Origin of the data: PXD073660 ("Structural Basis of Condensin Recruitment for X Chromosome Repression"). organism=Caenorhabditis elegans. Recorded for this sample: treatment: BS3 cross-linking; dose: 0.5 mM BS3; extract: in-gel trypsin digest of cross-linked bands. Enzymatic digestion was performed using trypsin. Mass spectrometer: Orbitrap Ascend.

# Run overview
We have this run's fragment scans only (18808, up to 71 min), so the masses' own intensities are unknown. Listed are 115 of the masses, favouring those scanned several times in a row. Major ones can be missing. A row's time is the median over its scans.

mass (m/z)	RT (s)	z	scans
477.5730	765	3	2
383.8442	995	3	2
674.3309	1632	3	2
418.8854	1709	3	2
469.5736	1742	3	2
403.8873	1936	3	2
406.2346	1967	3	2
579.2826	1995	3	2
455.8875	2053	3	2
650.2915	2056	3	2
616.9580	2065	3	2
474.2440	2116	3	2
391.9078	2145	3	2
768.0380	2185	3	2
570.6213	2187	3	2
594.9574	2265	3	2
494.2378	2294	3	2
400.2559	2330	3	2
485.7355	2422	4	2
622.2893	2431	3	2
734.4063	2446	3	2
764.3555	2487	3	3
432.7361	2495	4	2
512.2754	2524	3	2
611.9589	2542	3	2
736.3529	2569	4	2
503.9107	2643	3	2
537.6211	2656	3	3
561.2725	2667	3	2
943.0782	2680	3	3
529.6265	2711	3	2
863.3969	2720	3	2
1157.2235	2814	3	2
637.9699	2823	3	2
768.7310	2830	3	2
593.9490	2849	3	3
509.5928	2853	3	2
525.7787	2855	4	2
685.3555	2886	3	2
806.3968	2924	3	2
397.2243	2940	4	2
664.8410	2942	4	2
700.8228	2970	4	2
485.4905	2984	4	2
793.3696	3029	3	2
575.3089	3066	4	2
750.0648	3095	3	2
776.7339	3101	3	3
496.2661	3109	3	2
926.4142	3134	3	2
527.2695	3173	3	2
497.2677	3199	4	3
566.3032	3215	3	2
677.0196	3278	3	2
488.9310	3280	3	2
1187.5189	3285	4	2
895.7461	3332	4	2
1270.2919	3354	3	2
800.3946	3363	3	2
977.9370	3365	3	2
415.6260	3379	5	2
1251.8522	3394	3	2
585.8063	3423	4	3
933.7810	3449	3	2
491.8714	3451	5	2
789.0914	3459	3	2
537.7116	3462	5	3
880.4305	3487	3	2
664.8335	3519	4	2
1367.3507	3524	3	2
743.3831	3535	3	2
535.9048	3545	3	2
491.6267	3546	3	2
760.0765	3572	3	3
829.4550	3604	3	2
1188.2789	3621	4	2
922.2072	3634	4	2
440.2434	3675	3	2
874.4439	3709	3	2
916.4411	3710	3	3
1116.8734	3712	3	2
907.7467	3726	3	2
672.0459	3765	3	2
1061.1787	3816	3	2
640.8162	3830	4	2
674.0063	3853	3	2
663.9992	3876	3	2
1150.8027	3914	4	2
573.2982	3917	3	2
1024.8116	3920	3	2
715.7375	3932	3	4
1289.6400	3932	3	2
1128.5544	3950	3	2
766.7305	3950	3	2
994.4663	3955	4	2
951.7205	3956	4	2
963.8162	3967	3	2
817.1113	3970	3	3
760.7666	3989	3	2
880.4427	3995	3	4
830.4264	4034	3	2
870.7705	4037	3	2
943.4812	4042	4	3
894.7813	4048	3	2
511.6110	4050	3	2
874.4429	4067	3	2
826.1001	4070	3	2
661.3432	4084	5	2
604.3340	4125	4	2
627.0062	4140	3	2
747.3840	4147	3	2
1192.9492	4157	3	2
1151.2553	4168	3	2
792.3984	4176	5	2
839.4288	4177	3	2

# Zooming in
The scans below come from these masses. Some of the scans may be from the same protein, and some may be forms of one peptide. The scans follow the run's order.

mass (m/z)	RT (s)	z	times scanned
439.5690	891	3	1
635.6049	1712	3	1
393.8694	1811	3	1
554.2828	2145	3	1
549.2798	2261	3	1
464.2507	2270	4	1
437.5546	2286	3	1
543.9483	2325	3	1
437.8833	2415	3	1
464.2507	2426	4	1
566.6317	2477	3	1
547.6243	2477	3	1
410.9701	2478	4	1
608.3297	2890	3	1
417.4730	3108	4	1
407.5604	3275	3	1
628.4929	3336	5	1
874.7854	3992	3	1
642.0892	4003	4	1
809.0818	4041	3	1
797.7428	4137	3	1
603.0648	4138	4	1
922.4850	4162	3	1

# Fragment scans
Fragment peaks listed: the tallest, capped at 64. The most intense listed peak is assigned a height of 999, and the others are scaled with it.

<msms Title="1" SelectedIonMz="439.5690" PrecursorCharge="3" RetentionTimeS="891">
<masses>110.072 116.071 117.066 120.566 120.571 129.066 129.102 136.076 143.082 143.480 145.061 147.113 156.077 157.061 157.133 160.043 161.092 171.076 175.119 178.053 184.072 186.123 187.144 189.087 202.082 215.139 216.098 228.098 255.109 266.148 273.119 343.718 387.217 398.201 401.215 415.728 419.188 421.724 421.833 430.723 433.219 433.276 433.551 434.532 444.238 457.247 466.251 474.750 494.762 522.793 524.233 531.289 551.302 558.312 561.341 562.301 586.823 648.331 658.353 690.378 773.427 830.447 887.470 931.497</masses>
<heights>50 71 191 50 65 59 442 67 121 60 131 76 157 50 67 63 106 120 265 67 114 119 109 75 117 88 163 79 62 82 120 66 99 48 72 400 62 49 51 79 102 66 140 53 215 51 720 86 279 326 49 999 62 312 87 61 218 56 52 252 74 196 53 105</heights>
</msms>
Best candidate: (cam)-SGALTGGGKPTTGR (more likely than not) or SGALTGGGK(cam)PTTGR (less likely)
The fragments leave the site open.
Protein: Chromosome condensation protein dpy-27 (dpy-27, P48996), if the peptide is right
Peaks accounted for (best match): 531.289 (y5), 466.251 (y10²⁺), 415.728 (y9²⁺), 522.793 (y11²⁺), 558.312 (y12²⁺), 175.119 (y1), 586.823 (y13²⁺), 830.447 (y9), 117.066 (a1), 216.098 (int. TGG), 145.061 (b1), 273.119 (b3), 186.123 (int. GK), 202.082 (b2), 184.072 (b2-H2O), 187.144 (int. LT-CO), 931.497 (y10), 387.217 (y8²⁺), 215.139 (int. LT), 266.148 (y5²⁺), 773.427 (y8), 255.109 (b3-H2O), 129.066 (int. GA), 457.247 (y10-H2O²⁺)

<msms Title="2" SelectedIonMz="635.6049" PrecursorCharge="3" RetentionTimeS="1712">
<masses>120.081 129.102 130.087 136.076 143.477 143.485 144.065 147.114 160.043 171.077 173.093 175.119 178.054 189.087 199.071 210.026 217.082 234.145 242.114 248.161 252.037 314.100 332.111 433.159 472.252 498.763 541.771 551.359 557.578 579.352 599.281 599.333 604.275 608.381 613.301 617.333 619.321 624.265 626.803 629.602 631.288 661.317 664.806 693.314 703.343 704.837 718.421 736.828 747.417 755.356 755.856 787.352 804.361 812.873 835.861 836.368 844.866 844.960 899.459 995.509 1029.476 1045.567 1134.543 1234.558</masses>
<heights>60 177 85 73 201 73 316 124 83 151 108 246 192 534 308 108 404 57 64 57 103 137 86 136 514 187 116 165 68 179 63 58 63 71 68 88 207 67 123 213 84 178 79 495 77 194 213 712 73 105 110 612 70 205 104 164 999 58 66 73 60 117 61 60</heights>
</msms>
Best candidate: DTDTSGMDSTM(ox)KFPAER (almost certain)
Protein: Chromosome condensation protein dpy-27 (dpy-27, P48996)
Peaks accounted for: 844.866 (y15²⁺), 736.828 (y13²⁺), 787.352 (y14²⁺), 189.087 (a2), 472.252 (y4), 693.314 (y12²⁺), 217.082 (b2), 199.071 (b2-H2O), 175.119 (y1), 629.602 (precursor-H2O³⁺), 619.321 (y5), 812.873 (y15-CH4SO²⁺), 661.317 (y12-CH4SO²⁺), 836.368 (y15-NH3²⁺), 314.100 (b3-H2O), 433.159 (b4), 541.771 (y9²⁺), 755.856 (y14-CH4SO²⁺ isotope), 755.356 (y14-CH4SO²⁺), 835.861 (y15-H2O²⁺), 332.111 (b3), 664.806 (y11²⁺), 995.509 (y8), 747.417 (y6), 599.281 (y10²⁺), 120.081 (imm. F)

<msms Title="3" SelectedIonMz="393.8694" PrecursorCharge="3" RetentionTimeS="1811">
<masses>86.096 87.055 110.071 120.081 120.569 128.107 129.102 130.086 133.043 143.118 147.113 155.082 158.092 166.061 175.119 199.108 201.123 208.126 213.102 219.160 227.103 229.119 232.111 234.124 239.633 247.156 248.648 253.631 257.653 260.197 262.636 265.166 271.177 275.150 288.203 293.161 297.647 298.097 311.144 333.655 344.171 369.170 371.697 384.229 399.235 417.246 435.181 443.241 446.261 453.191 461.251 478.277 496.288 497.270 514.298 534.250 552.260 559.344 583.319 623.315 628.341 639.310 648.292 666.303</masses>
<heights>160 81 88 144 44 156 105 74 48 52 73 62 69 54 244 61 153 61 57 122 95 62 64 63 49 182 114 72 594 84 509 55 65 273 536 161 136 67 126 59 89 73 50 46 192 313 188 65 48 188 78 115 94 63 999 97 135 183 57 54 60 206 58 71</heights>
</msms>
Best candidate: (ac)-IHC(cam)VNPEIR (highly likely)
Protein: Chromosome condensation protein dpy-27 (dpy-27, P48996)
Peaks accounted for: 514.298 (y4), 257.653 (y4²⁺), 288.203 (y2), 417.246 (y3), 275.150 (b2-H2O), 175.119 (y1), 399.235 (y3-H2O), 435.181 (b3-H2O), 453.191 (b3), 293.161 (b2), 86.096 (imm. L/I), 128.107 (a1), 552.260 (b4), 248.648 (y4-H2O²⁺), 534.250 (b4-H2O), 227.103 (b3²⁺), 496.288 (y4-H2O), 110.071 (imm. H), 87.055 (imm. N), 666.303 (b5), 158.092 (y1-NH3), 298.097 (int. HC(cam)), 271.177 (y2-NH3), 497.270 (y4-NH3), 628.341 (y5), 333.655 (b5²⁺), 648.292 (b5-H2O), 265.166 (a2), 133.043 (imm. C(cam))

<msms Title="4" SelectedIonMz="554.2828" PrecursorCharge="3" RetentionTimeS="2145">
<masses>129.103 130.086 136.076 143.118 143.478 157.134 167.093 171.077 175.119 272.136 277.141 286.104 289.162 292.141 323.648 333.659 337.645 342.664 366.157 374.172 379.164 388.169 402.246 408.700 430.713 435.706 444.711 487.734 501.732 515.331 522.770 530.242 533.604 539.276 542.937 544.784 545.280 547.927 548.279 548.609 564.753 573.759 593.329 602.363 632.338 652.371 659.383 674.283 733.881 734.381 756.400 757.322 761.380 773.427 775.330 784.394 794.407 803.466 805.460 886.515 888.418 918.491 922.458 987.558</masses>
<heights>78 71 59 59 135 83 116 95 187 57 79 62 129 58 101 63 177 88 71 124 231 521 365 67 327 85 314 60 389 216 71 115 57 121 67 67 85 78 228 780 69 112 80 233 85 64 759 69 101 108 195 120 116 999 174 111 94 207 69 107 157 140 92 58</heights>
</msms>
Best candidate: (cam)-HRYC(cam)TLNGSILNR (more likely than not) or H(cam)RYC(cam)TLNGSILNR (less likely)
The fragments leave the site open.
Protein: Chromosome condensation protein dpy-27 (dpy-27, P48996)
Peaks accounted for (best match): 773.427 (y7), 548.609 (precursor-NH3³⁺), 659.383 (y6), 388.169 (b5²⁺), 501.732 (b7²⁺), 402.246 (y3), 444.711 (b6²⁺), 602.363 (y5), 379.164 (b5-H2O²⁺), 548.279 (precursor-H2O³⁺), 515.331 (y4), 756.400 (y7-NH3), 175.119 (y1), 337.645 (b4²⁺), 775.330 (b5), 888.418 (b6), 289.162 (y2), 757.322 (b5-H2O), 167.093 (a1), 530.242 (b8²⁺), 573.759 (b9²⁺), 734.381 (y12²⁺ isotope), 886.515 (y8), 733.881 (y12²⁺), 435.706 (b6-H2O²⁺), 674.283 (b4), 564.753 (b9-H2O²⁺), 136.076 (imm. Y), 987.558 (y9), 272.136 (y2-NH3)

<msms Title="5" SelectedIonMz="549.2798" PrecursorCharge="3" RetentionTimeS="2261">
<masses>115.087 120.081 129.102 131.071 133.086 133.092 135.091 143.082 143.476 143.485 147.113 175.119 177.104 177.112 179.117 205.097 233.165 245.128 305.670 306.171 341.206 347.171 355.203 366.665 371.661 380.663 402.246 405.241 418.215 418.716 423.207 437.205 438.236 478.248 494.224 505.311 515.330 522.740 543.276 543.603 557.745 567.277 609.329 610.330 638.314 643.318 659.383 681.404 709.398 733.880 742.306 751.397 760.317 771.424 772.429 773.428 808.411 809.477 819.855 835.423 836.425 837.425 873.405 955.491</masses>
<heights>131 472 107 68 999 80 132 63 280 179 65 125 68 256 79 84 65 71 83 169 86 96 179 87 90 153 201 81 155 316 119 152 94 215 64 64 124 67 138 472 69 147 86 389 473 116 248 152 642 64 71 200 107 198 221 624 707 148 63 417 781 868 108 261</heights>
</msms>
Best candidate: (ac)-HRYC(cam)TLNGSILNR (about even)
Protein: Chromosome condensation protein dpy-27 (dpy-27, P48996), if the peptide is right
Peaks accounted for: 773.428 (y7), 543.603 (precursor-NH3³⁺), 659.383 (y6), 402.246 (y3), 380.663 (b5²⁺), 437.205 (b6²⁺), 543.276 (precursor-H2O³⁺), 175.119 (y1), 515.330 (y4), 873.405 (b6), 760.317 (b5), 371.661 (b5-H2O²⁺), 742.306 (b5-H2O), 557.745 (b9-NH3²⁺), 522.740 (b8²⁺), 494.224 (b7²⁺), 733.880 (y12²⁺)

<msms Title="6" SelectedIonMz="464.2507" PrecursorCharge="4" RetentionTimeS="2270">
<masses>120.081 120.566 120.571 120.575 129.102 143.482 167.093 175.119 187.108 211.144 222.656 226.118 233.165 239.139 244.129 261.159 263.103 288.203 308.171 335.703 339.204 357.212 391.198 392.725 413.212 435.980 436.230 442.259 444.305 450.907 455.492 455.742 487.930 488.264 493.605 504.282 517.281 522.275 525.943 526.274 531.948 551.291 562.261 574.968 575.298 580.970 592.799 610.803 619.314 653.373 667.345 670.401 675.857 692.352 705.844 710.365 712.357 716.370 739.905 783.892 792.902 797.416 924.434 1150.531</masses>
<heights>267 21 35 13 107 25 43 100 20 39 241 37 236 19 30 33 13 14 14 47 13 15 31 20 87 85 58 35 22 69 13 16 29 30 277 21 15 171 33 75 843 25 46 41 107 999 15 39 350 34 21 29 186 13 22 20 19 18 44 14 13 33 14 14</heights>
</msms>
Best candidate: LFDKIH(cam)C(cam)VNPEIRR (highly likely)
Protein: Chromosome condensation protein dpy-27 (dpy-27, P48996)
Peaks accounted for: 580.970 (y13³⁺), 531.948 (y12³⁺), 619.314 (y9²⁺), 493.605 (y11³⁺), 120.081 (imm. F), 222.656 (y3²⁺), 233.165 (a2), 675.857 (y10²⁺), 522.275 (y8²⁺), 175.119 (y1), 413.212 (y9³⁺), 435.980 (y13⁴⁺), 450.907 (y10³⁺), 436.230 (y13⁴⁺ isotope), 335.703 (y5²⁺), 739.905 (y11²⁺), 610.803 (y9-NH3²⁺), 442.259 (y7²⁺), 653.373 (y5-NH3), 261.159 (b2), 797.416 (y12²⁺), 391.198 (int. FDK), 244.129 (b4-NH3²⁺), 670.401 (y5), 551.291 (int. DKIH(cam)), 705.844 (b11²⁺), 444.305 (y3), 504.282 (b4), 667.345 (y10-NH3²⁺), 392.725 (y6²⁺), 357.212 (int. DKI), 592.799 (b9²⁺), 308.171 (int. IH(cam)), 263.103 (int. FD)

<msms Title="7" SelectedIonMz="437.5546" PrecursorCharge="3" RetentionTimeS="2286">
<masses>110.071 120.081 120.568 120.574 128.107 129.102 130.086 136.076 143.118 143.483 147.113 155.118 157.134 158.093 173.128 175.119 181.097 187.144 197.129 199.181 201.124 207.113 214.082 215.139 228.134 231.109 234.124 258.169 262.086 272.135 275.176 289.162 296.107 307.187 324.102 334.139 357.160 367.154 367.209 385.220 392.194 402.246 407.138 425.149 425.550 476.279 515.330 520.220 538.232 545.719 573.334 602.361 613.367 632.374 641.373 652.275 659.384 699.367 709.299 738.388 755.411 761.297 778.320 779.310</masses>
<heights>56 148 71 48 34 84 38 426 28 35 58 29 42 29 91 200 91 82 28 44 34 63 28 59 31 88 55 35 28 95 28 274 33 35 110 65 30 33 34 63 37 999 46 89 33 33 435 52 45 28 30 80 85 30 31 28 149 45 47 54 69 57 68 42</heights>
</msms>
Best candidate: YC(cam)TLNGSILNR (almost certain)
Protein: Chromosome condensation protein dpy-27 (dpy-27, P48996)
Peaks accounted for: 402.246 (y3), 515.330 (y4), 136.076 (imm. Y), 289.162 (y2), 175.119 (y1), 659.384 (y6), 324.102 (b2), 272.135 (y2-NH3), 173.128 (int. SI-CO), 425.149 (b3), 187.144 (int. TL-CO), 602.361 (y5), 755.411 (y7-H2O), 778.320 (b7-H2O), 385.220 (y3-NH3), 215.139 (int. TL), 520.220 (b4-H2O), 709.299 (b6), 407.138 (b3-H2O), 538.232 (b4), 779.310 (b7-NH3), 258.169 (y4²⁺), 201.124 (int. SI), 296.107 (a2), 228.134 (int. LN), 641.373 (y6-H2O), 158.093 (y1-NH3), 652.275 (b5), 262.086 (int. C(cam)T), 197.129 (int. TL-H2O)

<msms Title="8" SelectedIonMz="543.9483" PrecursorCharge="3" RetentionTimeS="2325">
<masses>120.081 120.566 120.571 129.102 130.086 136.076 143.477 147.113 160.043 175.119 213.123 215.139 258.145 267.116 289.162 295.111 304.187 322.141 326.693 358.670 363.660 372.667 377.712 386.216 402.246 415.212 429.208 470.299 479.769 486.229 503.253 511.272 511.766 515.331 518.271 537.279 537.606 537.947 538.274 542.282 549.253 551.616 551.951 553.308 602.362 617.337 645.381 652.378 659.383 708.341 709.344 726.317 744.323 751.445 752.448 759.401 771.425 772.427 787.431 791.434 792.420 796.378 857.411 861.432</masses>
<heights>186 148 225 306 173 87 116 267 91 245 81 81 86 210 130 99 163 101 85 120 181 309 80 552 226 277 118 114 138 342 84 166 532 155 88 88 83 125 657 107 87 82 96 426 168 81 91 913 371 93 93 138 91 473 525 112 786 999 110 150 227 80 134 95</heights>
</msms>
Best candidate: (+26)-HRYC(cam)TLNGSILNR (about even)
Protein: Chromosome condensation protein dpy-27 (dpy-27, P48996), if the peptide is right
Peaks accounted for: 538.274 (precursor-NH3³⁺), 659.383 (y6), 486.229 (b7²⁺), 372.667 (b5²⁺), 175.119 (y1), 402.246 (y3), 363.660 (b5-H2O²⁺), 602.362 (y5), 515.331 (y4), 726.317 (b5-H2O), 857.411 (b6), 289.162 (y2), 537.947 (precursor-H2O³⁺), 429.208 (b6²⁺), 322.141 (b4²⁺), 744.323 (b5), 549.253 (b9-H2O²⁺), 136.076 (imm. Y), 258.145 (int. GSI)

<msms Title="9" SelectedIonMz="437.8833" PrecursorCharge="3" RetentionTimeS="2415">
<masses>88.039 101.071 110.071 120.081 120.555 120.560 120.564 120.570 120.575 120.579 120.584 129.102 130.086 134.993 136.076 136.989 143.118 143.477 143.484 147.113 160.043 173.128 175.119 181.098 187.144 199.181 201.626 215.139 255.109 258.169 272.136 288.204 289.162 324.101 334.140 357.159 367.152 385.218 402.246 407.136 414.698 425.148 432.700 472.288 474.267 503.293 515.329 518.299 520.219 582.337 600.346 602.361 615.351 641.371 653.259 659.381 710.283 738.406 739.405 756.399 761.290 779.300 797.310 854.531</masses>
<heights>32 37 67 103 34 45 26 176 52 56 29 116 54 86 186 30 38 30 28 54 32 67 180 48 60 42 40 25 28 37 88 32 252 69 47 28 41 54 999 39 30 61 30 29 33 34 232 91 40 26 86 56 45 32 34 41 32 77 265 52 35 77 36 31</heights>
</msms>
Against scan 7, the neutral mass is about 0.99 Da heavier. Shared peaks include that scan's b3, y1, y2, y3, y4, y4²⁺, y5 and y6. Moved by the same mass: scan 7's b5 to 653.259, b6 to 710.283.
Best candidate: YC(cam)TLN(deam)GSILNR (highly likely)
Protein: Chromosome condensation protein dpy-27 (dpy-27, P48996)
Peaks accounted for: 402.246 (y3), 289.162 (y2), 515.329 (y4), 136.076 (imm. Y), 175.119 (y1), 272.136 (y2-NH3), 779.300 (b7-H2O), 324.101 (b2), 425.148 (b3), 187.144 (int. TL-CO), 602.361 (y5), 385.218 (y3-NH3), 756.399 (y7-H2O), 659.381 (y6), 201.626 (y3²⁺), 520.219 (b4-H2O), 407.136 (b3-H2O), 258.169 (y4²⁺), 797.310 (b7), 653.259 (b5), 641.371 (y6-H2O), 710.283 (b6), 215.139 (int. TL)

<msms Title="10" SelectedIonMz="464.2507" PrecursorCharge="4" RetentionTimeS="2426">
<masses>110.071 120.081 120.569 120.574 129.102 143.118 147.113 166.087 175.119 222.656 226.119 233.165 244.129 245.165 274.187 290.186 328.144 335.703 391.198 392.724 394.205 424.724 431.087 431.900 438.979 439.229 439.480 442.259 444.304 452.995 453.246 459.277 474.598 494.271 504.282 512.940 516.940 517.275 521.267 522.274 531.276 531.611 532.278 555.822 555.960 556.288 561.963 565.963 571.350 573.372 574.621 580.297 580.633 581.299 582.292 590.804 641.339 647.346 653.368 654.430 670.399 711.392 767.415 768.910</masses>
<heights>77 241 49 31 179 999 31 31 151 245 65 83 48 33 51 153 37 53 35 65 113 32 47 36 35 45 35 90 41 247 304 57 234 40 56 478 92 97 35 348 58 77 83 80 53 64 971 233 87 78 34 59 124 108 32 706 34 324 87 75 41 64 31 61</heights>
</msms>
Same precursor as scan 6, but 3 min later. A modification may sit on another residue here, which would move the fragments between the two sites. The peaks in common include scan 6's y1, y3, y3²⁺, y5, y5²⁺, y6²⁺, y7²⁺ and y8²⁺.
Best candidate: (cam)-LFDKIHC(cam)VNPEIRR (more likely than not) or LFD(cam)KIHC(cam)VNPEIRR (less likely)
The fragments leave the site open.
Protein: Chromosome condensation protein dpy-27 (dpy-27, P48996), if the peptide is right
Peaks accounted for (best match): 143.118 (a1), 561.963 (y13³⁺), 590.804 (y9²⁺), 512.940 (y12³⁺), 522.274 (y8²⁺), 647.346 (y10²⁺), 222.656 (y3²⁺), 120.081 (imm. F), 474.598 (y11³⁺), 290.186 (a2), 175.119 (y1), 394.205 (y9³⁺), 442.259 (y7²⁺), 653.368 (y5-NH3), 110.071 (imm. H), 392.724 (y6²⁺), 711.392 (y11²⁺), 768.910 (y12²⁺), 504.282 (int. FDKI), 335.703 (y5²⁺), 244.129 (int. DK), 670.399 (y5), 444.304 (y3), 494.271 (int. DKIH), 431.900 (y10³⁺), 391.198 (int. FDK), 582.292 (y9-NH3²⁺), 767.415 (y6-NH3)

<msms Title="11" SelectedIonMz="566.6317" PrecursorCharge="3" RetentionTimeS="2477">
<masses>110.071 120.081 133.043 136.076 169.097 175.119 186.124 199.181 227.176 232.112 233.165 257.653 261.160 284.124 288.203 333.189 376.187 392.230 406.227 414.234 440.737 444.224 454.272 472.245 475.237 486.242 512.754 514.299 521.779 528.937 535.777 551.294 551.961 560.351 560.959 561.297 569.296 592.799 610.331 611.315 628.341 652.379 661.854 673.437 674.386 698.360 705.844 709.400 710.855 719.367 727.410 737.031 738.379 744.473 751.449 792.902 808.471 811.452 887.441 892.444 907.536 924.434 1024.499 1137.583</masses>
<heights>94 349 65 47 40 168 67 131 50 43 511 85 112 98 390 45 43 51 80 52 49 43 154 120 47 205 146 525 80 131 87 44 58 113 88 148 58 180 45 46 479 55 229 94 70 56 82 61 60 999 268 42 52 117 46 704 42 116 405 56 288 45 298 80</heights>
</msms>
Against scan 6, the neutral mass is about 156.10 Da lighter. The peaks in common include scan 6's b2, b9²⁺, b11²⁺ and y1. Shifted by that mass, divided by the ion's charge: scan 6's y3 to 288.203 (y2 here), y5 to 514.299 (y4 here), y5²⁺ to 257.653 (y4²⁺ here), y8²⁺ to 444.224 (y7²⁺ here), y11²⁺ to 661.854 (y10²⁺ here).
Best candidate: LFDK(cam)IHC(cam)VNPEIR (highly likely)
Protein: Chromosome condensation protein dpy-27 (dpy-27, P48996)
Peaks accounted for: 719.367 (y11²⁺), 792.902 (y12²⁺), 514.299 (y4), 233.165 (a2), 628.341 (y5), 887.441 (y7), 288.203 (y2), 120.081 (imm. F), 1024.499 (y8), 727.410 (y6), 661.854 (y10²⁺), 486.242 (b7²⁺), 592.799 (b9²⁺), 175.119 (y1), 561.297 (precursor-NH3³⁺ isotope), 512.754 (y8²⁺), 528.937 (y12³⁺), 811.452 (b6), 261.160 (b2), 110.071 (imm. H), 560.959 (precursor-NH3³⁺), 535.777 (b8²⁺), 257.653 (y4²⁺), 705.844 (b11²⁺), 1137.583 (y9), 406.227 (b6²⁺), 674.386 (b5), 133.043 (imm. C(cam)), 709.400 (y6-H2O), 710.855 (y11-NH3²⁺), 569.296 (y9²⁺), 414.234 (int. DK(cam)I), 611.315 (y5-NH3), 610.331 (y5-H2O), 551.294 (int. DK(cam)IH), 376.187 (b3), 444.224 (y7²⁺)

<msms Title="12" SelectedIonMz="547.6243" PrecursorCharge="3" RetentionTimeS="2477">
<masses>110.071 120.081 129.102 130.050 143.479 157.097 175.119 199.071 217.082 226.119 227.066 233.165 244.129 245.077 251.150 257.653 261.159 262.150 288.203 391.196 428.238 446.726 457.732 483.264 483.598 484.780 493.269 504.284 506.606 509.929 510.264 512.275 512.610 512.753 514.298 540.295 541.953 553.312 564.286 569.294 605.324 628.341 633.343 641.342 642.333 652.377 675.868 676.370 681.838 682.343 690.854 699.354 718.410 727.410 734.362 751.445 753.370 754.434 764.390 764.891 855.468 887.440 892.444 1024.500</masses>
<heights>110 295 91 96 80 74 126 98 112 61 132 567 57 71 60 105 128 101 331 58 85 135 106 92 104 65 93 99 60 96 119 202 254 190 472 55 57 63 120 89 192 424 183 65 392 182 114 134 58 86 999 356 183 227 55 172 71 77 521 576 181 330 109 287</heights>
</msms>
Relative to scan 11, the neutral mass is about 57.02 Da lighter. Recurring here: that scan's y4, y4²⁺, y5, y6, y7, y8, y8²⁺ and y9²⁺. Shifted by that mass, divided by the ion's charge: that scan's b7²⁺ to 457.732, b9²⁺ to 564.286, y10²⁺ to 633.343, y11²⁺ to 690.854, y12²⁺ to 764.390.
Best candidate: LFDKIHC(cam)VNPEIR (almost certain)
Protein: Chromosome condensation protein dpy-27 (dpy-27, P48996)
Peaks accounted for: 690.854 (y11²⁺), 764.891 (y12²⁺ isotope), 233.165 (a2), 764.390 (y12²⁺), 514.298 (y4), 628.341 (y5), 288.203 (y2), 887.440 (y7), 120.081 (imm. F), 1024.500 (y8), 727.410 (y6), 512.753 (y8²⁺), 633.343 (y10²⁺), 261.159 (b2), 175.119 (y1), 564.286 (b9²⁺), 510.264 (y12³⁺ isotope), 110.071 (imm. H), 457.732 (b7²⁺), 257.653 (y4²⁺), 504.284 (b4), 509.929 (y12³⁺), 569.294 (y9²⁺), 682.343 (y11-NH3²⁺), 251.150 (int. IH), 391.196 (int. FDK), 541.953 (precursor-NH3³⁺), 244.129 (b4-NH3²⁺)

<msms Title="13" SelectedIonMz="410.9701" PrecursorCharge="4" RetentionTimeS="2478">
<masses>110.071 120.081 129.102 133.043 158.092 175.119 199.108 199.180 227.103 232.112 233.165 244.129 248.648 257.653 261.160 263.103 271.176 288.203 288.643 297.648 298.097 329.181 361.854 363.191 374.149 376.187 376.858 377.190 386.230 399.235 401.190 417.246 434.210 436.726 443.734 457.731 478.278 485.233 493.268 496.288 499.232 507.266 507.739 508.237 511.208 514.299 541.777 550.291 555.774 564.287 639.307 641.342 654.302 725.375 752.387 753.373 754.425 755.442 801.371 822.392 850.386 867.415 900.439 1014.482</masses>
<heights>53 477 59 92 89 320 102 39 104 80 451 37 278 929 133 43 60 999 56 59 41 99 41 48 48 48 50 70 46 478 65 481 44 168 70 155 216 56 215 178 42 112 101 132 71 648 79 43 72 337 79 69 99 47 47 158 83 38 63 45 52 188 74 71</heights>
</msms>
The same neutral mass as scan 12, at another charge and at about the same time. Recurring here: scan 12's b2, b7²⁺, b9²⁺, y1, y2, y4 and y4²⁺.
Best candidate: LFDKIHC(cam)VNPEIR (almost certain)
Protein: Chromosome condensation protein dpy-27 (dpy-27, P48996)
Peaks accounted for: 288.203 (y2), 257.653 (y4²⁺), 514.299 (y4), 417.246 (y3), 399.235 (y3-H2O), 120.081 (imm. F), 233.165 (a2), 564.287 (b9²⁺), 175.119 (y1), 248.648 (y4-H2O²⁺), 496.288 (y4-H2O), 457.731 (b7²⁺), 261.160 (b2), 507.266 (b8²⁺), 227.103 (int. PE), 199.108 (int. PE-CO), 133.043 (imm. C(cam)), 158.092 (y1-NH3), 754.425 (b6), 555.774 (b9-NH3²⁺), 511.208 (int. HC(cam)VN), 271.176 (y2-NH3), 110.071 (imm. H), 376.187 (b3), 374.149 (int. C(cam)VN), 263.103 (int. FD), 298.097 (int. HC(cam)), 244.129 (b4-NH3²⁺)

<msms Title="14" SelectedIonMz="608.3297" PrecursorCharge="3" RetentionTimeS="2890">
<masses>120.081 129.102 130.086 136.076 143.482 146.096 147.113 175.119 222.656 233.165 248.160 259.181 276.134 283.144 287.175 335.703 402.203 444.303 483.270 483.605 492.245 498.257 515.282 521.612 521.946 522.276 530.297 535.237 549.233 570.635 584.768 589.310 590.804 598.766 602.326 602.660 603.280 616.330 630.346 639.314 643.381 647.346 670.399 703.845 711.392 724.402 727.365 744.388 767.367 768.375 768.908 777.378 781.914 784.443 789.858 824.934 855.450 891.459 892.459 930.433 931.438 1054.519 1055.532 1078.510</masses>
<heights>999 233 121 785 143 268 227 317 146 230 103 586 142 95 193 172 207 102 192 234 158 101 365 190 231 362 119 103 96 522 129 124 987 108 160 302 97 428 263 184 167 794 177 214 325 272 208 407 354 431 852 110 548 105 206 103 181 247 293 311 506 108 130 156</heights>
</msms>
Compared with scan 6, the neutral mass is about 31.01 Da lighter. The peaks in common include that scan's y1, y3, y3²⁺, y5, y5²⁺ and y8²⁺.
Best candidate: (+26)-LFDKIHC(cam)VNPEIRR (about even)
Protein: Chromosome condensation protein dpy-27 (dpy-27, P48996), if the peptide is right
Peaks accounted for: 120.081 (imm. F), 590.804 (y9²⁺), 768.908 (y12²⁺), 647.346 (y10²⁺), 259.181 (a2), 522.276 (y8²⁺), 711.392 (y11²⁺), 175.119 (y1), 602.660 (precursor-NH3³⁺), 402.203 (b3), 287.175 (b2), 670.399 (y5), 335.703 (y5²⁺), 643.381 (b5), 602.326 (precursor-H2O³⁺), 222.656 (y3²⁺), 530.297 (b4), 784.443 (y6), 824.934 (b13²⁺), 444.303 (y3)

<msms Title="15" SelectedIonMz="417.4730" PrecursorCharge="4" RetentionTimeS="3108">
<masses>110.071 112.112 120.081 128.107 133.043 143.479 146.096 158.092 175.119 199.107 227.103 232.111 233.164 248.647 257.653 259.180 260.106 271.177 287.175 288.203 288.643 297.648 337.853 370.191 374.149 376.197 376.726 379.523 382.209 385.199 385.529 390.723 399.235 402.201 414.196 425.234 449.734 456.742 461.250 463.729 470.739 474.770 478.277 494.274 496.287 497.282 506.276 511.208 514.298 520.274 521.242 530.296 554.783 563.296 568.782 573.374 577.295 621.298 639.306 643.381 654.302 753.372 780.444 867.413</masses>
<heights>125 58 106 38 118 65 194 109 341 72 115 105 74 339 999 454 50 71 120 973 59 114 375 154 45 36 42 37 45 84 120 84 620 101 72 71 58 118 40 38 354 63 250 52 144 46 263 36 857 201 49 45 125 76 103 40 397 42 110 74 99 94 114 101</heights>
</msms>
Relative to scan 13, this peptide measures about 26.01 Da heavier. The peaks in common include that scan's y1, y2, y4 and y4²⁺. Moved by the same mass, divided by the ion's charge: that scan's b2 to 287.175, b3 to 402.201, b6 to 780.444, b7²⁺ to 470.739, b8²⁺ to 520.274.
Best candidate: (+26)-LFDKIHC(cam)VNPEIR (highly likely)
Protein: Chromosome condensation protein dpy-27 (dpy-27, P48996)
Peaks accounted for: 257.653 (y4²⁺), 288.203 (y2), 514.298 (y4), 399.235 (y3-H2O), 259.180 (a2), 577.295 (b9²⁺), 470.739 (b7²⁺), 175.119 (y1), 248.647 (y4-H2O²⁺), 520.274 (b8²⁺), 496.287 (y4-H2O), 110.071 (imm. H), 287.175 (b2), 133.043 (imm. C(cam)), 227.103 (int. PE), 780.444 (b6), 158.092 (y1-NH3), 120.081 (imm. F), 232.111 (int. C(cam)V-CO), 568.782 (b9-NH3²⁺), 402.201 (b3), 390.723 (b6²⁺), 385.199 (b9³⁺), 643.381 (b5), 199.107 (int. PE-CO), 271.177 (y2-NH3), 112.112 (a1), 494.274 (int. DKIH), 260.106 (int. C(cam)V), 374.149 (int. C(cam)VN), 530.296 (b4), 382.209 (b6-NH3²⁺), 511.208 (int. HC(cam)VN)

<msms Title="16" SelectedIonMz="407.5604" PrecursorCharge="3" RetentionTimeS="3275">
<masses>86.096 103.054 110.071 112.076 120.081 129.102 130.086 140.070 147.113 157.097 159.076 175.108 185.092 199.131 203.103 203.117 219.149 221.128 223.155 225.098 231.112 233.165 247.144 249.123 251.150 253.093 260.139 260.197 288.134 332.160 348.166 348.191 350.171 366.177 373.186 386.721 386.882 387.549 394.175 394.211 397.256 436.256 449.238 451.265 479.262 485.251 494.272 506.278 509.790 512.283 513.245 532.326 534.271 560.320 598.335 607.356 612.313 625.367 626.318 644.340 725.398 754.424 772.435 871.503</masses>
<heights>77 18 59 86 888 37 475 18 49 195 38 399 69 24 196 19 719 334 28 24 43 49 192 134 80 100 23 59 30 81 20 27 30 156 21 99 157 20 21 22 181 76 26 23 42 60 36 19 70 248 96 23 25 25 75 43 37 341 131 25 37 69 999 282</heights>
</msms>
Best candidate: TTFVFLDHLK (almost certain)
Protein: Chromosome condensation protein dpy-27 (dpy-27, P48996)
Peaks accounted for: 772.435 (y6), 120.081 (imm. F), 219.149 (int. FV-CO), 130.086 (y1-NH3), 175.108 (a2), 625.367 (y5), 221.128 (int. TF-CO), 871.503 (y7), 512.283 (y4), 203.103 (b2), 247.144 (int. FV), 397.256 (y3), 366.177 (int. LDH), 249.123 (int. TF), 253.093 (int. DH), 386.721 (y6²⁺), 513.245 (int. FLDH), 332.160 (b3-H2O), 251.150 (int. HL), 86.096 (imm. L/I), 436.256 (y7²⁺), 509.790 (y8²⁺), 754.424 (y6-H2O), 185.092 (b2-H2O), 110.071 (imm. H), 260.197 (y2), 147.113 (y1), 231.112 (int. TF-H2O), 607.356 (y5-H2O), 479.262 (int. LDHL), 129.102 (y1-H2O), 494.272 (y4-H2O), 350.171 (b3), 223.155 (int. HL-CO), 348.191 (int. TFV), 449.238 (b4), 225.098 (int. DH-CO), 199.131 (y3²⁺), 394.211 (int. FVF)

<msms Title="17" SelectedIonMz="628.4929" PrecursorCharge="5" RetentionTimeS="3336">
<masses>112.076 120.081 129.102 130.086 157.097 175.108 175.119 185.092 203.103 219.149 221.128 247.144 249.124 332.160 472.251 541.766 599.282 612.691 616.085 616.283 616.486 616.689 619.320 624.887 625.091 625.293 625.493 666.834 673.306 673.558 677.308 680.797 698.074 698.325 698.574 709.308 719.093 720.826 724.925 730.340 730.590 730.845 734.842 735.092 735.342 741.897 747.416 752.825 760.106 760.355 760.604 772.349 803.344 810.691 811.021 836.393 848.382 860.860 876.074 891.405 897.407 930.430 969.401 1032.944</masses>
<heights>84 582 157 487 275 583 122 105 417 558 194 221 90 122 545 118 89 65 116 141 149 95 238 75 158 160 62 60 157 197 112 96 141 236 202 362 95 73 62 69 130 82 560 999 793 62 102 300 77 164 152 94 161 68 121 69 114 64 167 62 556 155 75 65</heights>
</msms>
Compared with scan 2, the neutral mass is about 1233.64 Da heavier. Shared peaks include scan 2's y1, y4, y5, y6, y9²⁺ and y10²⁺.
Best candidate: TTFVFLDHLKDTDTSGM(diox)DSTM(ox)KFPAER (highly likely)
Protein: Chromosome condensation protein dpy-27 (dpy-27, P48996)
Peaks accounted for: 175.108 (a2), 120.081 (imm. F), 219.149 (int. FV-CO), 897.407 (y23³⁺), 472.251 (y4), 203.103 (b2), 709.308 (y12²⁺), 752.825 (y13²⁺), 619.320 (y5), 247.144 (int. FV), 221.128 (int. TF-CO), 803.344 (y14²⁺), 625.293 (precursor-NH3⁵⁺ isotope), 625.091 (precursor-NH3⁵⁺), 930.430 (y24³⁺), 332.160 (b3-H2O), 175.119 (y1), 811.021 (y21³⁺ isotope), 541.766 (y9²⁺), 848.382 (y22³⁺), 677.308 (y12-CH4SO²⁺), 185.092 (b2-H2O), 747.416 (y6), 680.797 (y11²⁺), 772.349 (y20³⁺), 249.124 (int. TF), 599.282 (y10²⁺), 624.887 (precursor-H2O⁵⁺), 720.826 (y13-CH4SO²⁺), 810.691 (y21³⁺), 1032.944 (y18²⁺), 860.860 (y15²⁺), 625.493 (precursor-NH3⁵⁺ 2nd isotope)

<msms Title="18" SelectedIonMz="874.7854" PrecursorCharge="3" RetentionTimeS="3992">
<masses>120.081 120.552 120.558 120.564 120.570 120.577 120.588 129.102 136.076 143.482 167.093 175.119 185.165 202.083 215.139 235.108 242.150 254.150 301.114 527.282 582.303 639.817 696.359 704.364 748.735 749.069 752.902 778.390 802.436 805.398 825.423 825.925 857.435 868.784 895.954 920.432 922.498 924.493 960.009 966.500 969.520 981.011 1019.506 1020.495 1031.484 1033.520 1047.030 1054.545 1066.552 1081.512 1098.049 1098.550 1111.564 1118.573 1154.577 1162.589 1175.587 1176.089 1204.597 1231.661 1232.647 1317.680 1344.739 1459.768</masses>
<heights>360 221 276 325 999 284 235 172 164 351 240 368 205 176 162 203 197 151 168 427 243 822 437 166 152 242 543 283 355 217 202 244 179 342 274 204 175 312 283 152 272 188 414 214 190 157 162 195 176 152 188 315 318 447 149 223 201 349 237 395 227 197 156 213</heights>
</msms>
Best candidate: REFYFLIH(cam)DILVVDSLEEATR (about even)
Protein: Chromosome condensation protein dpy-27 (dpy-27, P48996), if the peptide is right
Peaks accounted for: 639.817 (b9²⁺), 752.902 (b11²⁺), 1118.573 (y10), 696.359 (b10²⁺), 1019.506 (y9), 1231.661 (y11), 175.119 (y1), 120.081 (imm. F), 802.436 (b12²⁺), 868.784 (precursor-H2O³⁺), 969.520 (b7), 582.303 (b8²⁺), 805.398 (y7), 1459.768 (y13), 920.432 (y8), 136.076 (imm. Y), 1344.739 (y12)

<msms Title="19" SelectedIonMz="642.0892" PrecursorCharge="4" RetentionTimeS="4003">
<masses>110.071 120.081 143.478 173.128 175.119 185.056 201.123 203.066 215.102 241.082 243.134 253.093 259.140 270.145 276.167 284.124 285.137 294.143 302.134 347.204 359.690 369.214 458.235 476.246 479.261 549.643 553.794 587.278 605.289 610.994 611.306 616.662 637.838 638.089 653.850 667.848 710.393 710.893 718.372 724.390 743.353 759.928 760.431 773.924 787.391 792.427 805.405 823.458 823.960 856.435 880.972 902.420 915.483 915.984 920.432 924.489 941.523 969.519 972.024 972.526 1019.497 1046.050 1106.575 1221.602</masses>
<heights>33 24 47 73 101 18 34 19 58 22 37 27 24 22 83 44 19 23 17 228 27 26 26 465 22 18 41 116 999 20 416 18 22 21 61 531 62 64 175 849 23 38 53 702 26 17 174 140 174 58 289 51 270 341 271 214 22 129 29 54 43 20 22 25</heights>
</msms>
Best candidate: REFYFLIHDILVVDSLEEATR (almost certain)
Protein: Chromosome condensation protein dpy-27 (dpy-27, P48996)
Peaks accounted for: 605.289 (y5), 724.390 (b11²⁺), 773.924 (b12²⁺), 667.848 (b10²⁺), 476.246 (y4), 611.306 (b9²⁺), 915.984 (b15-H2O²⁺ isotope), 880.972 (b14²⁺), 920.432 (y8), 915.483 (b15-H2O²⁺), 347.204 (y3), 924.489 (b15²⁺), 718.372 (y6), 823.960 (b13²⁺ isotope), 805.405 (y7), 823.458 (b13²⁺), 969.519 (b7), 587.278 (y5-H2O), 175.119 (y1), 276.167 (y2), 173.128 (int. SL-CO), 215.102 (int. VD), 856.435 (b6), 972.526 (b16-NH3²⁺), 902.420 (y8-H2O), 284.124 (int. VDS-H2O), 1019.497 (y9), 553.794 (b8²⁺), 243.134 (int. LE), 201.123 (int. SL), 110.071 (imm. H), 972.024 (b16-H2O²⁺), 253.093 (int. HD), 359.690 (y6²⁺), 787.391 (y7-H2O), 458.235 (y4-H2O), 1221.602 (b9), 120.081 (imm. F), 259.140 (y2-NH3), 294.143 (y5-H2O²⁺), 743.353 (b5), 479.261 (int. LIHD), 1106.575 (b8), 941.523 (a7), 637.838 (precursor-NH3⁴⁺), 638.089 (precursor-NH3⁴⁺ isotope), 203.066 (int. DS), 185.056 (int. DS-H2O), 616.662 (b15³⁺), 302.134 (int. VDS)

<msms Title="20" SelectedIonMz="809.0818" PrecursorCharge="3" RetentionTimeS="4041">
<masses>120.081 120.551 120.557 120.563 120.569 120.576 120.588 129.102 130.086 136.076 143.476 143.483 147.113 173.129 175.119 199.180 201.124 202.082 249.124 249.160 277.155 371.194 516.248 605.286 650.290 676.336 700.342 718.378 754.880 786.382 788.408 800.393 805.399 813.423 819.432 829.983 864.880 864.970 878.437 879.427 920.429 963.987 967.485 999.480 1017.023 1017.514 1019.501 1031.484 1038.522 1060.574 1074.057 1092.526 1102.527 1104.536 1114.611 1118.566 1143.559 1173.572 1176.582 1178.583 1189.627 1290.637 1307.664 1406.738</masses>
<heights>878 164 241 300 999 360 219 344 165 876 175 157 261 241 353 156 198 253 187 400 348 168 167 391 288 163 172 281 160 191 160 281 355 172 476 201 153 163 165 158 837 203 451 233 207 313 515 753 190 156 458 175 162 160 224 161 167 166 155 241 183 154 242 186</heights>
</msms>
Best candidate: EFYFLIH(ox)DILVVDSLEEATR (less likely)
Protein: Chromosome condensation protein dpy-27 (dpy-27, P48996), if the peptide is right
Peaks accounted for: 120.081 (imm. F), 136.076 (imm. Y), 920.429 (y8), 1019.501 (y9), 605.286 (y5), 805.399 (y7), 175.119 (y1), 718.378 (y6), 1307.664 (b10), 249.124 (a2), 1406.738 (b11), 813.423 (b6), 700.342 (b5), 1118.566 (y10), 1176.582 (b9-H2O)

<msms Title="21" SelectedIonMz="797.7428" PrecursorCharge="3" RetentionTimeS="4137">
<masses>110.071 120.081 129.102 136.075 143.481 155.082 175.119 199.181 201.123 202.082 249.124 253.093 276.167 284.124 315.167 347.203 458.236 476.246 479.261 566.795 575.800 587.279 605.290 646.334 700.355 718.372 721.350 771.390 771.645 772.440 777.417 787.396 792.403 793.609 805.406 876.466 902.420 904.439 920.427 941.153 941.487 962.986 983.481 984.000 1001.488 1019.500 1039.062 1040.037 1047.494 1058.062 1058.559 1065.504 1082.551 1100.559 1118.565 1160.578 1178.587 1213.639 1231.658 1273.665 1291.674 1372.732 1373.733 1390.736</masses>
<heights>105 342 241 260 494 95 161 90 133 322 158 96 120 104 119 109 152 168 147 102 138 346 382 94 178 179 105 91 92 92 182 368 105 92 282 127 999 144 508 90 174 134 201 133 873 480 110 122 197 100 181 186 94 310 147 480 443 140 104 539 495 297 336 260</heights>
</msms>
Best candidate: no peptide assigned

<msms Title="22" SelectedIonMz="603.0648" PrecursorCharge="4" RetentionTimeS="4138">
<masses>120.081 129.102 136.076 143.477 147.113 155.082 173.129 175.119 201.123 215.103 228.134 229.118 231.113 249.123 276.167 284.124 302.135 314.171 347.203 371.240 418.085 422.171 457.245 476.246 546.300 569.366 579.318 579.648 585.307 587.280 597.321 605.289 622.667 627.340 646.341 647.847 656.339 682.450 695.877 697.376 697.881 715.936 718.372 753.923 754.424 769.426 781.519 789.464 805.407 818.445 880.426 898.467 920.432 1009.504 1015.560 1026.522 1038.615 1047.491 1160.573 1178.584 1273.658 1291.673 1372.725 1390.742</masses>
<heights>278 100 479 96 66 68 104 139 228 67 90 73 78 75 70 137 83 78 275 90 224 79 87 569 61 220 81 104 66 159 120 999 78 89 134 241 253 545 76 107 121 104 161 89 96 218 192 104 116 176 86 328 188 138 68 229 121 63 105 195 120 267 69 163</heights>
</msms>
Compared with scan 19, this peptide measures about 156.10 Da lighter. Recurring here: that scan's y1, y2, y3, y4, y5, y6, y7 and y8. Shifted by that mass, divided by the ion's charge: that scan's b11²⁺ to 646.341 (b10²⁺ here), b12²⁺ to 695.877 (b11²⁺ here).
Best candidate: EFYFLIHDILVVDSLEEATR (almost certain)
Protein: Chromosome condensation protein dpy-27 (dpy-27, P48996)
Peaks accounted for: 605.289 (y5), 476.246 (y4), 136.076 (imm. Y), 120.081 (imm. F), 347.203 (y3), 1291.673 (b10), 201.123 (int. SL), 1178.584 (b9), 920.432 (y8), 1390.742 (b11), 718.372 (y6), 587.280 (y5-H2O), 175.119 (y1), 284.124 (int. VDS-H2O), 646.341 (b10²⁺), 1273.658 (b10-H2O), 805.407 (y7), 1160.573 (b9-H2O), 173.129 (int. SL-CO), 302.135 (int. VDS), 422.171 (b3-H2O), 314.171 (int. VVD), 695.877 (b11²⁺), 249.123 (a2), 229.118 (int. DI), 276.167 (y2), 1372.725 (b11-H2O), 215.103 (int. VD), 1047.491 (b8-H2O)

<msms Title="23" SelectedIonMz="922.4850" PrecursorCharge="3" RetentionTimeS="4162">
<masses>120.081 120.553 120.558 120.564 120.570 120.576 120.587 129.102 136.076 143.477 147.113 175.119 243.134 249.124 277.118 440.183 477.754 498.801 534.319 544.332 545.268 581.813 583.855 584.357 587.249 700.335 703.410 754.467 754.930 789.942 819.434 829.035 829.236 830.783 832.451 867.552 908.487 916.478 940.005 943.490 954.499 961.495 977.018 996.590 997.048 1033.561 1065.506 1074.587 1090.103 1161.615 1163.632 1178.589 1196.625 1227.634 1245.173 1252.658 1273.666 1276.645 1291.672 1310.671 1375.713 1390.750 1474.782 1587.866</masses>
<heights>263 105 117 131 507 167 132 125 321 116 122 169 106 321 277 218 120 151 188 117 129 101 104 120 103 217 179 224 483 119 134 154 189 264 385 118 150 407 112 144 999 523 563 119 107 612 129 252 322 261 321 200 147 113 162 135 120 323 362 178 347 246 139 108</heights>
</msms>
Compared with scan 22, the neutral mass is about 356.20 Da heavier. Recurring here: that scan's b9, b10 and b11. Moved by the same mass: that scan's y3 to 703.410 (y6 here), y4 to 832.451 (y7 here), y5 to 961.495 (y8 here), y6 to 1074.587 (y9 here), y7 to 1161.615 (y10 here).
Best candidate: EFYFLIHDILVVDSLEEATRIDK (almost certain)
Protein: Chromosome condensation protein dpy-27 (dpy-27, P48996)
Peaks accounted for: 1033.561 (y18²⁺), 977.018 (y17²⁺), 961.495 (y8), 916.478 (precursor-H2O³⁺), 832.451 (y7), 1291.672 (b10), 1375.713 (y12), 1276.645 (y11), 1090.103 (y19²⁺), 249.124 (a2), 1163.632 (y20²⁺), 136.076 (imm. Y), 277.118 (b2), 120.081 (imm. F), 1161.615 (y10), 1074.587 (y9), 1390.750 (b11), 440.183 (b3), 700.335 (b5), 1178.589 (b9), 703.410 (y6), 1245.173 (y21²⁺), 908.487 (y16²⁺), 943.490 (y8-H2O), 1474.782 (y13), 1252.658 (b21²⁺), 1065.506 (b8), 129.102 (y1-H2O), 147.113 (y1), 1273.666 (b10-H2O), 1587.866 (y14), 243.134 (int. LE), 587.249 (b4)

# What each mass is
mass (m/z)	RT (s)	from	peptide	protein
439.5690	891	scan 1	(cam)-SGALTGGGKPTTGR (uncertain)	dpy-27, if the peptide is right
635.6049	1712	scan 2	DTDTSGMDSTM(ox)KFPAER	dpy-27
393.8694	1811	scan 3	(ac)-IHC(cam)VNPEIR	dpy-27
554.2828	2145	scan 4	(cam)-HRYC(cam)TLNGSILNR (site uncertain)	dpy-27
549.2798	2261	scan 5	(ac)-HRYC(cam)TLNGSILNR (only a guess)	dpy-27, if the peptide is right
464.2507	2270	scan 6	LFDKIH(cam)C(cam)VNPEIRR	dpy-27
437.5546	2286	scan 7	YC(cam)TLNGSILNR	dpy-27
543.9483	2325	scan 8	(+26)-HRYC(cam)TLNGSILNR (only a guess)	dpy-27, if the peptide is right
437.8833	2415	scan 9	YC(cam)TLN(deam)GSILNR	dpy-27
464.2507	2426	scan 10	(cam)-LFDKIHC(cam)VNPEIRR (uncertain)	dpy-27, if the peptide is right
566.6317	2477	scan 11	LFDK(cam)IHC(cam)VNPEIR	dpy-27
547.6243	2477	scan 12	LFDKIHC(cam)VNPEIR	dpy-27
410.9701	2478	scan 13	LFDKIHC(cam)VNPEIR	dpy-27
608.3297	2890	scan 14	(+26)-LFDKIHC(cam)VNPEIRR (uncertain)	dpy-27, if the peptide is right
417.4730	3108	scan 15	(+26)-LFDKIHC(cam)VNPEIR	dpy-27
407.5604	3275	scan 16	TTFVFLDHLK	dpy-27
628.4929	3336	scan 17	TTFVFLDHLKDTDTSGM(diox)DSTM(ox)KFPAER	dpy-27
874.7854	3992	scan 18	REFYFLIH(cam)DILVVDSLEEATR (only a guess)	dpy-27, if the peptide is right
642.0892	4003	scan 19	REFYFLIHDILVVDSLEEATR	dpy-27
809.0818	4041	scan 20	EFYFLIH(ox)DILVVDSLEEATR (only a guess)	dpy-27, if the peptide is right
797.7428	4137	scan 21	no label	-
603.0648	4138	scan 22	EFYFLIHDILVVDSLEEATR	dpy-27
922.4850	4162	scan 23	EFYFLIHDILVVDSLEEATRIDK	dpy-27

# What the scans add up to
- Scans 2, 3, 4, 6, 7, 9, 11, 12, 13, 15, 16, 17, 19, 22 and 23: 11 peptides of Chromosome condensation protein dpy-27 (dpy-27, P48996). These scans cover residues 675-738 and 744-756 of its 1469 residues. Scans 1, 5, 8, 10, 14, 18 and 20 may belong here too.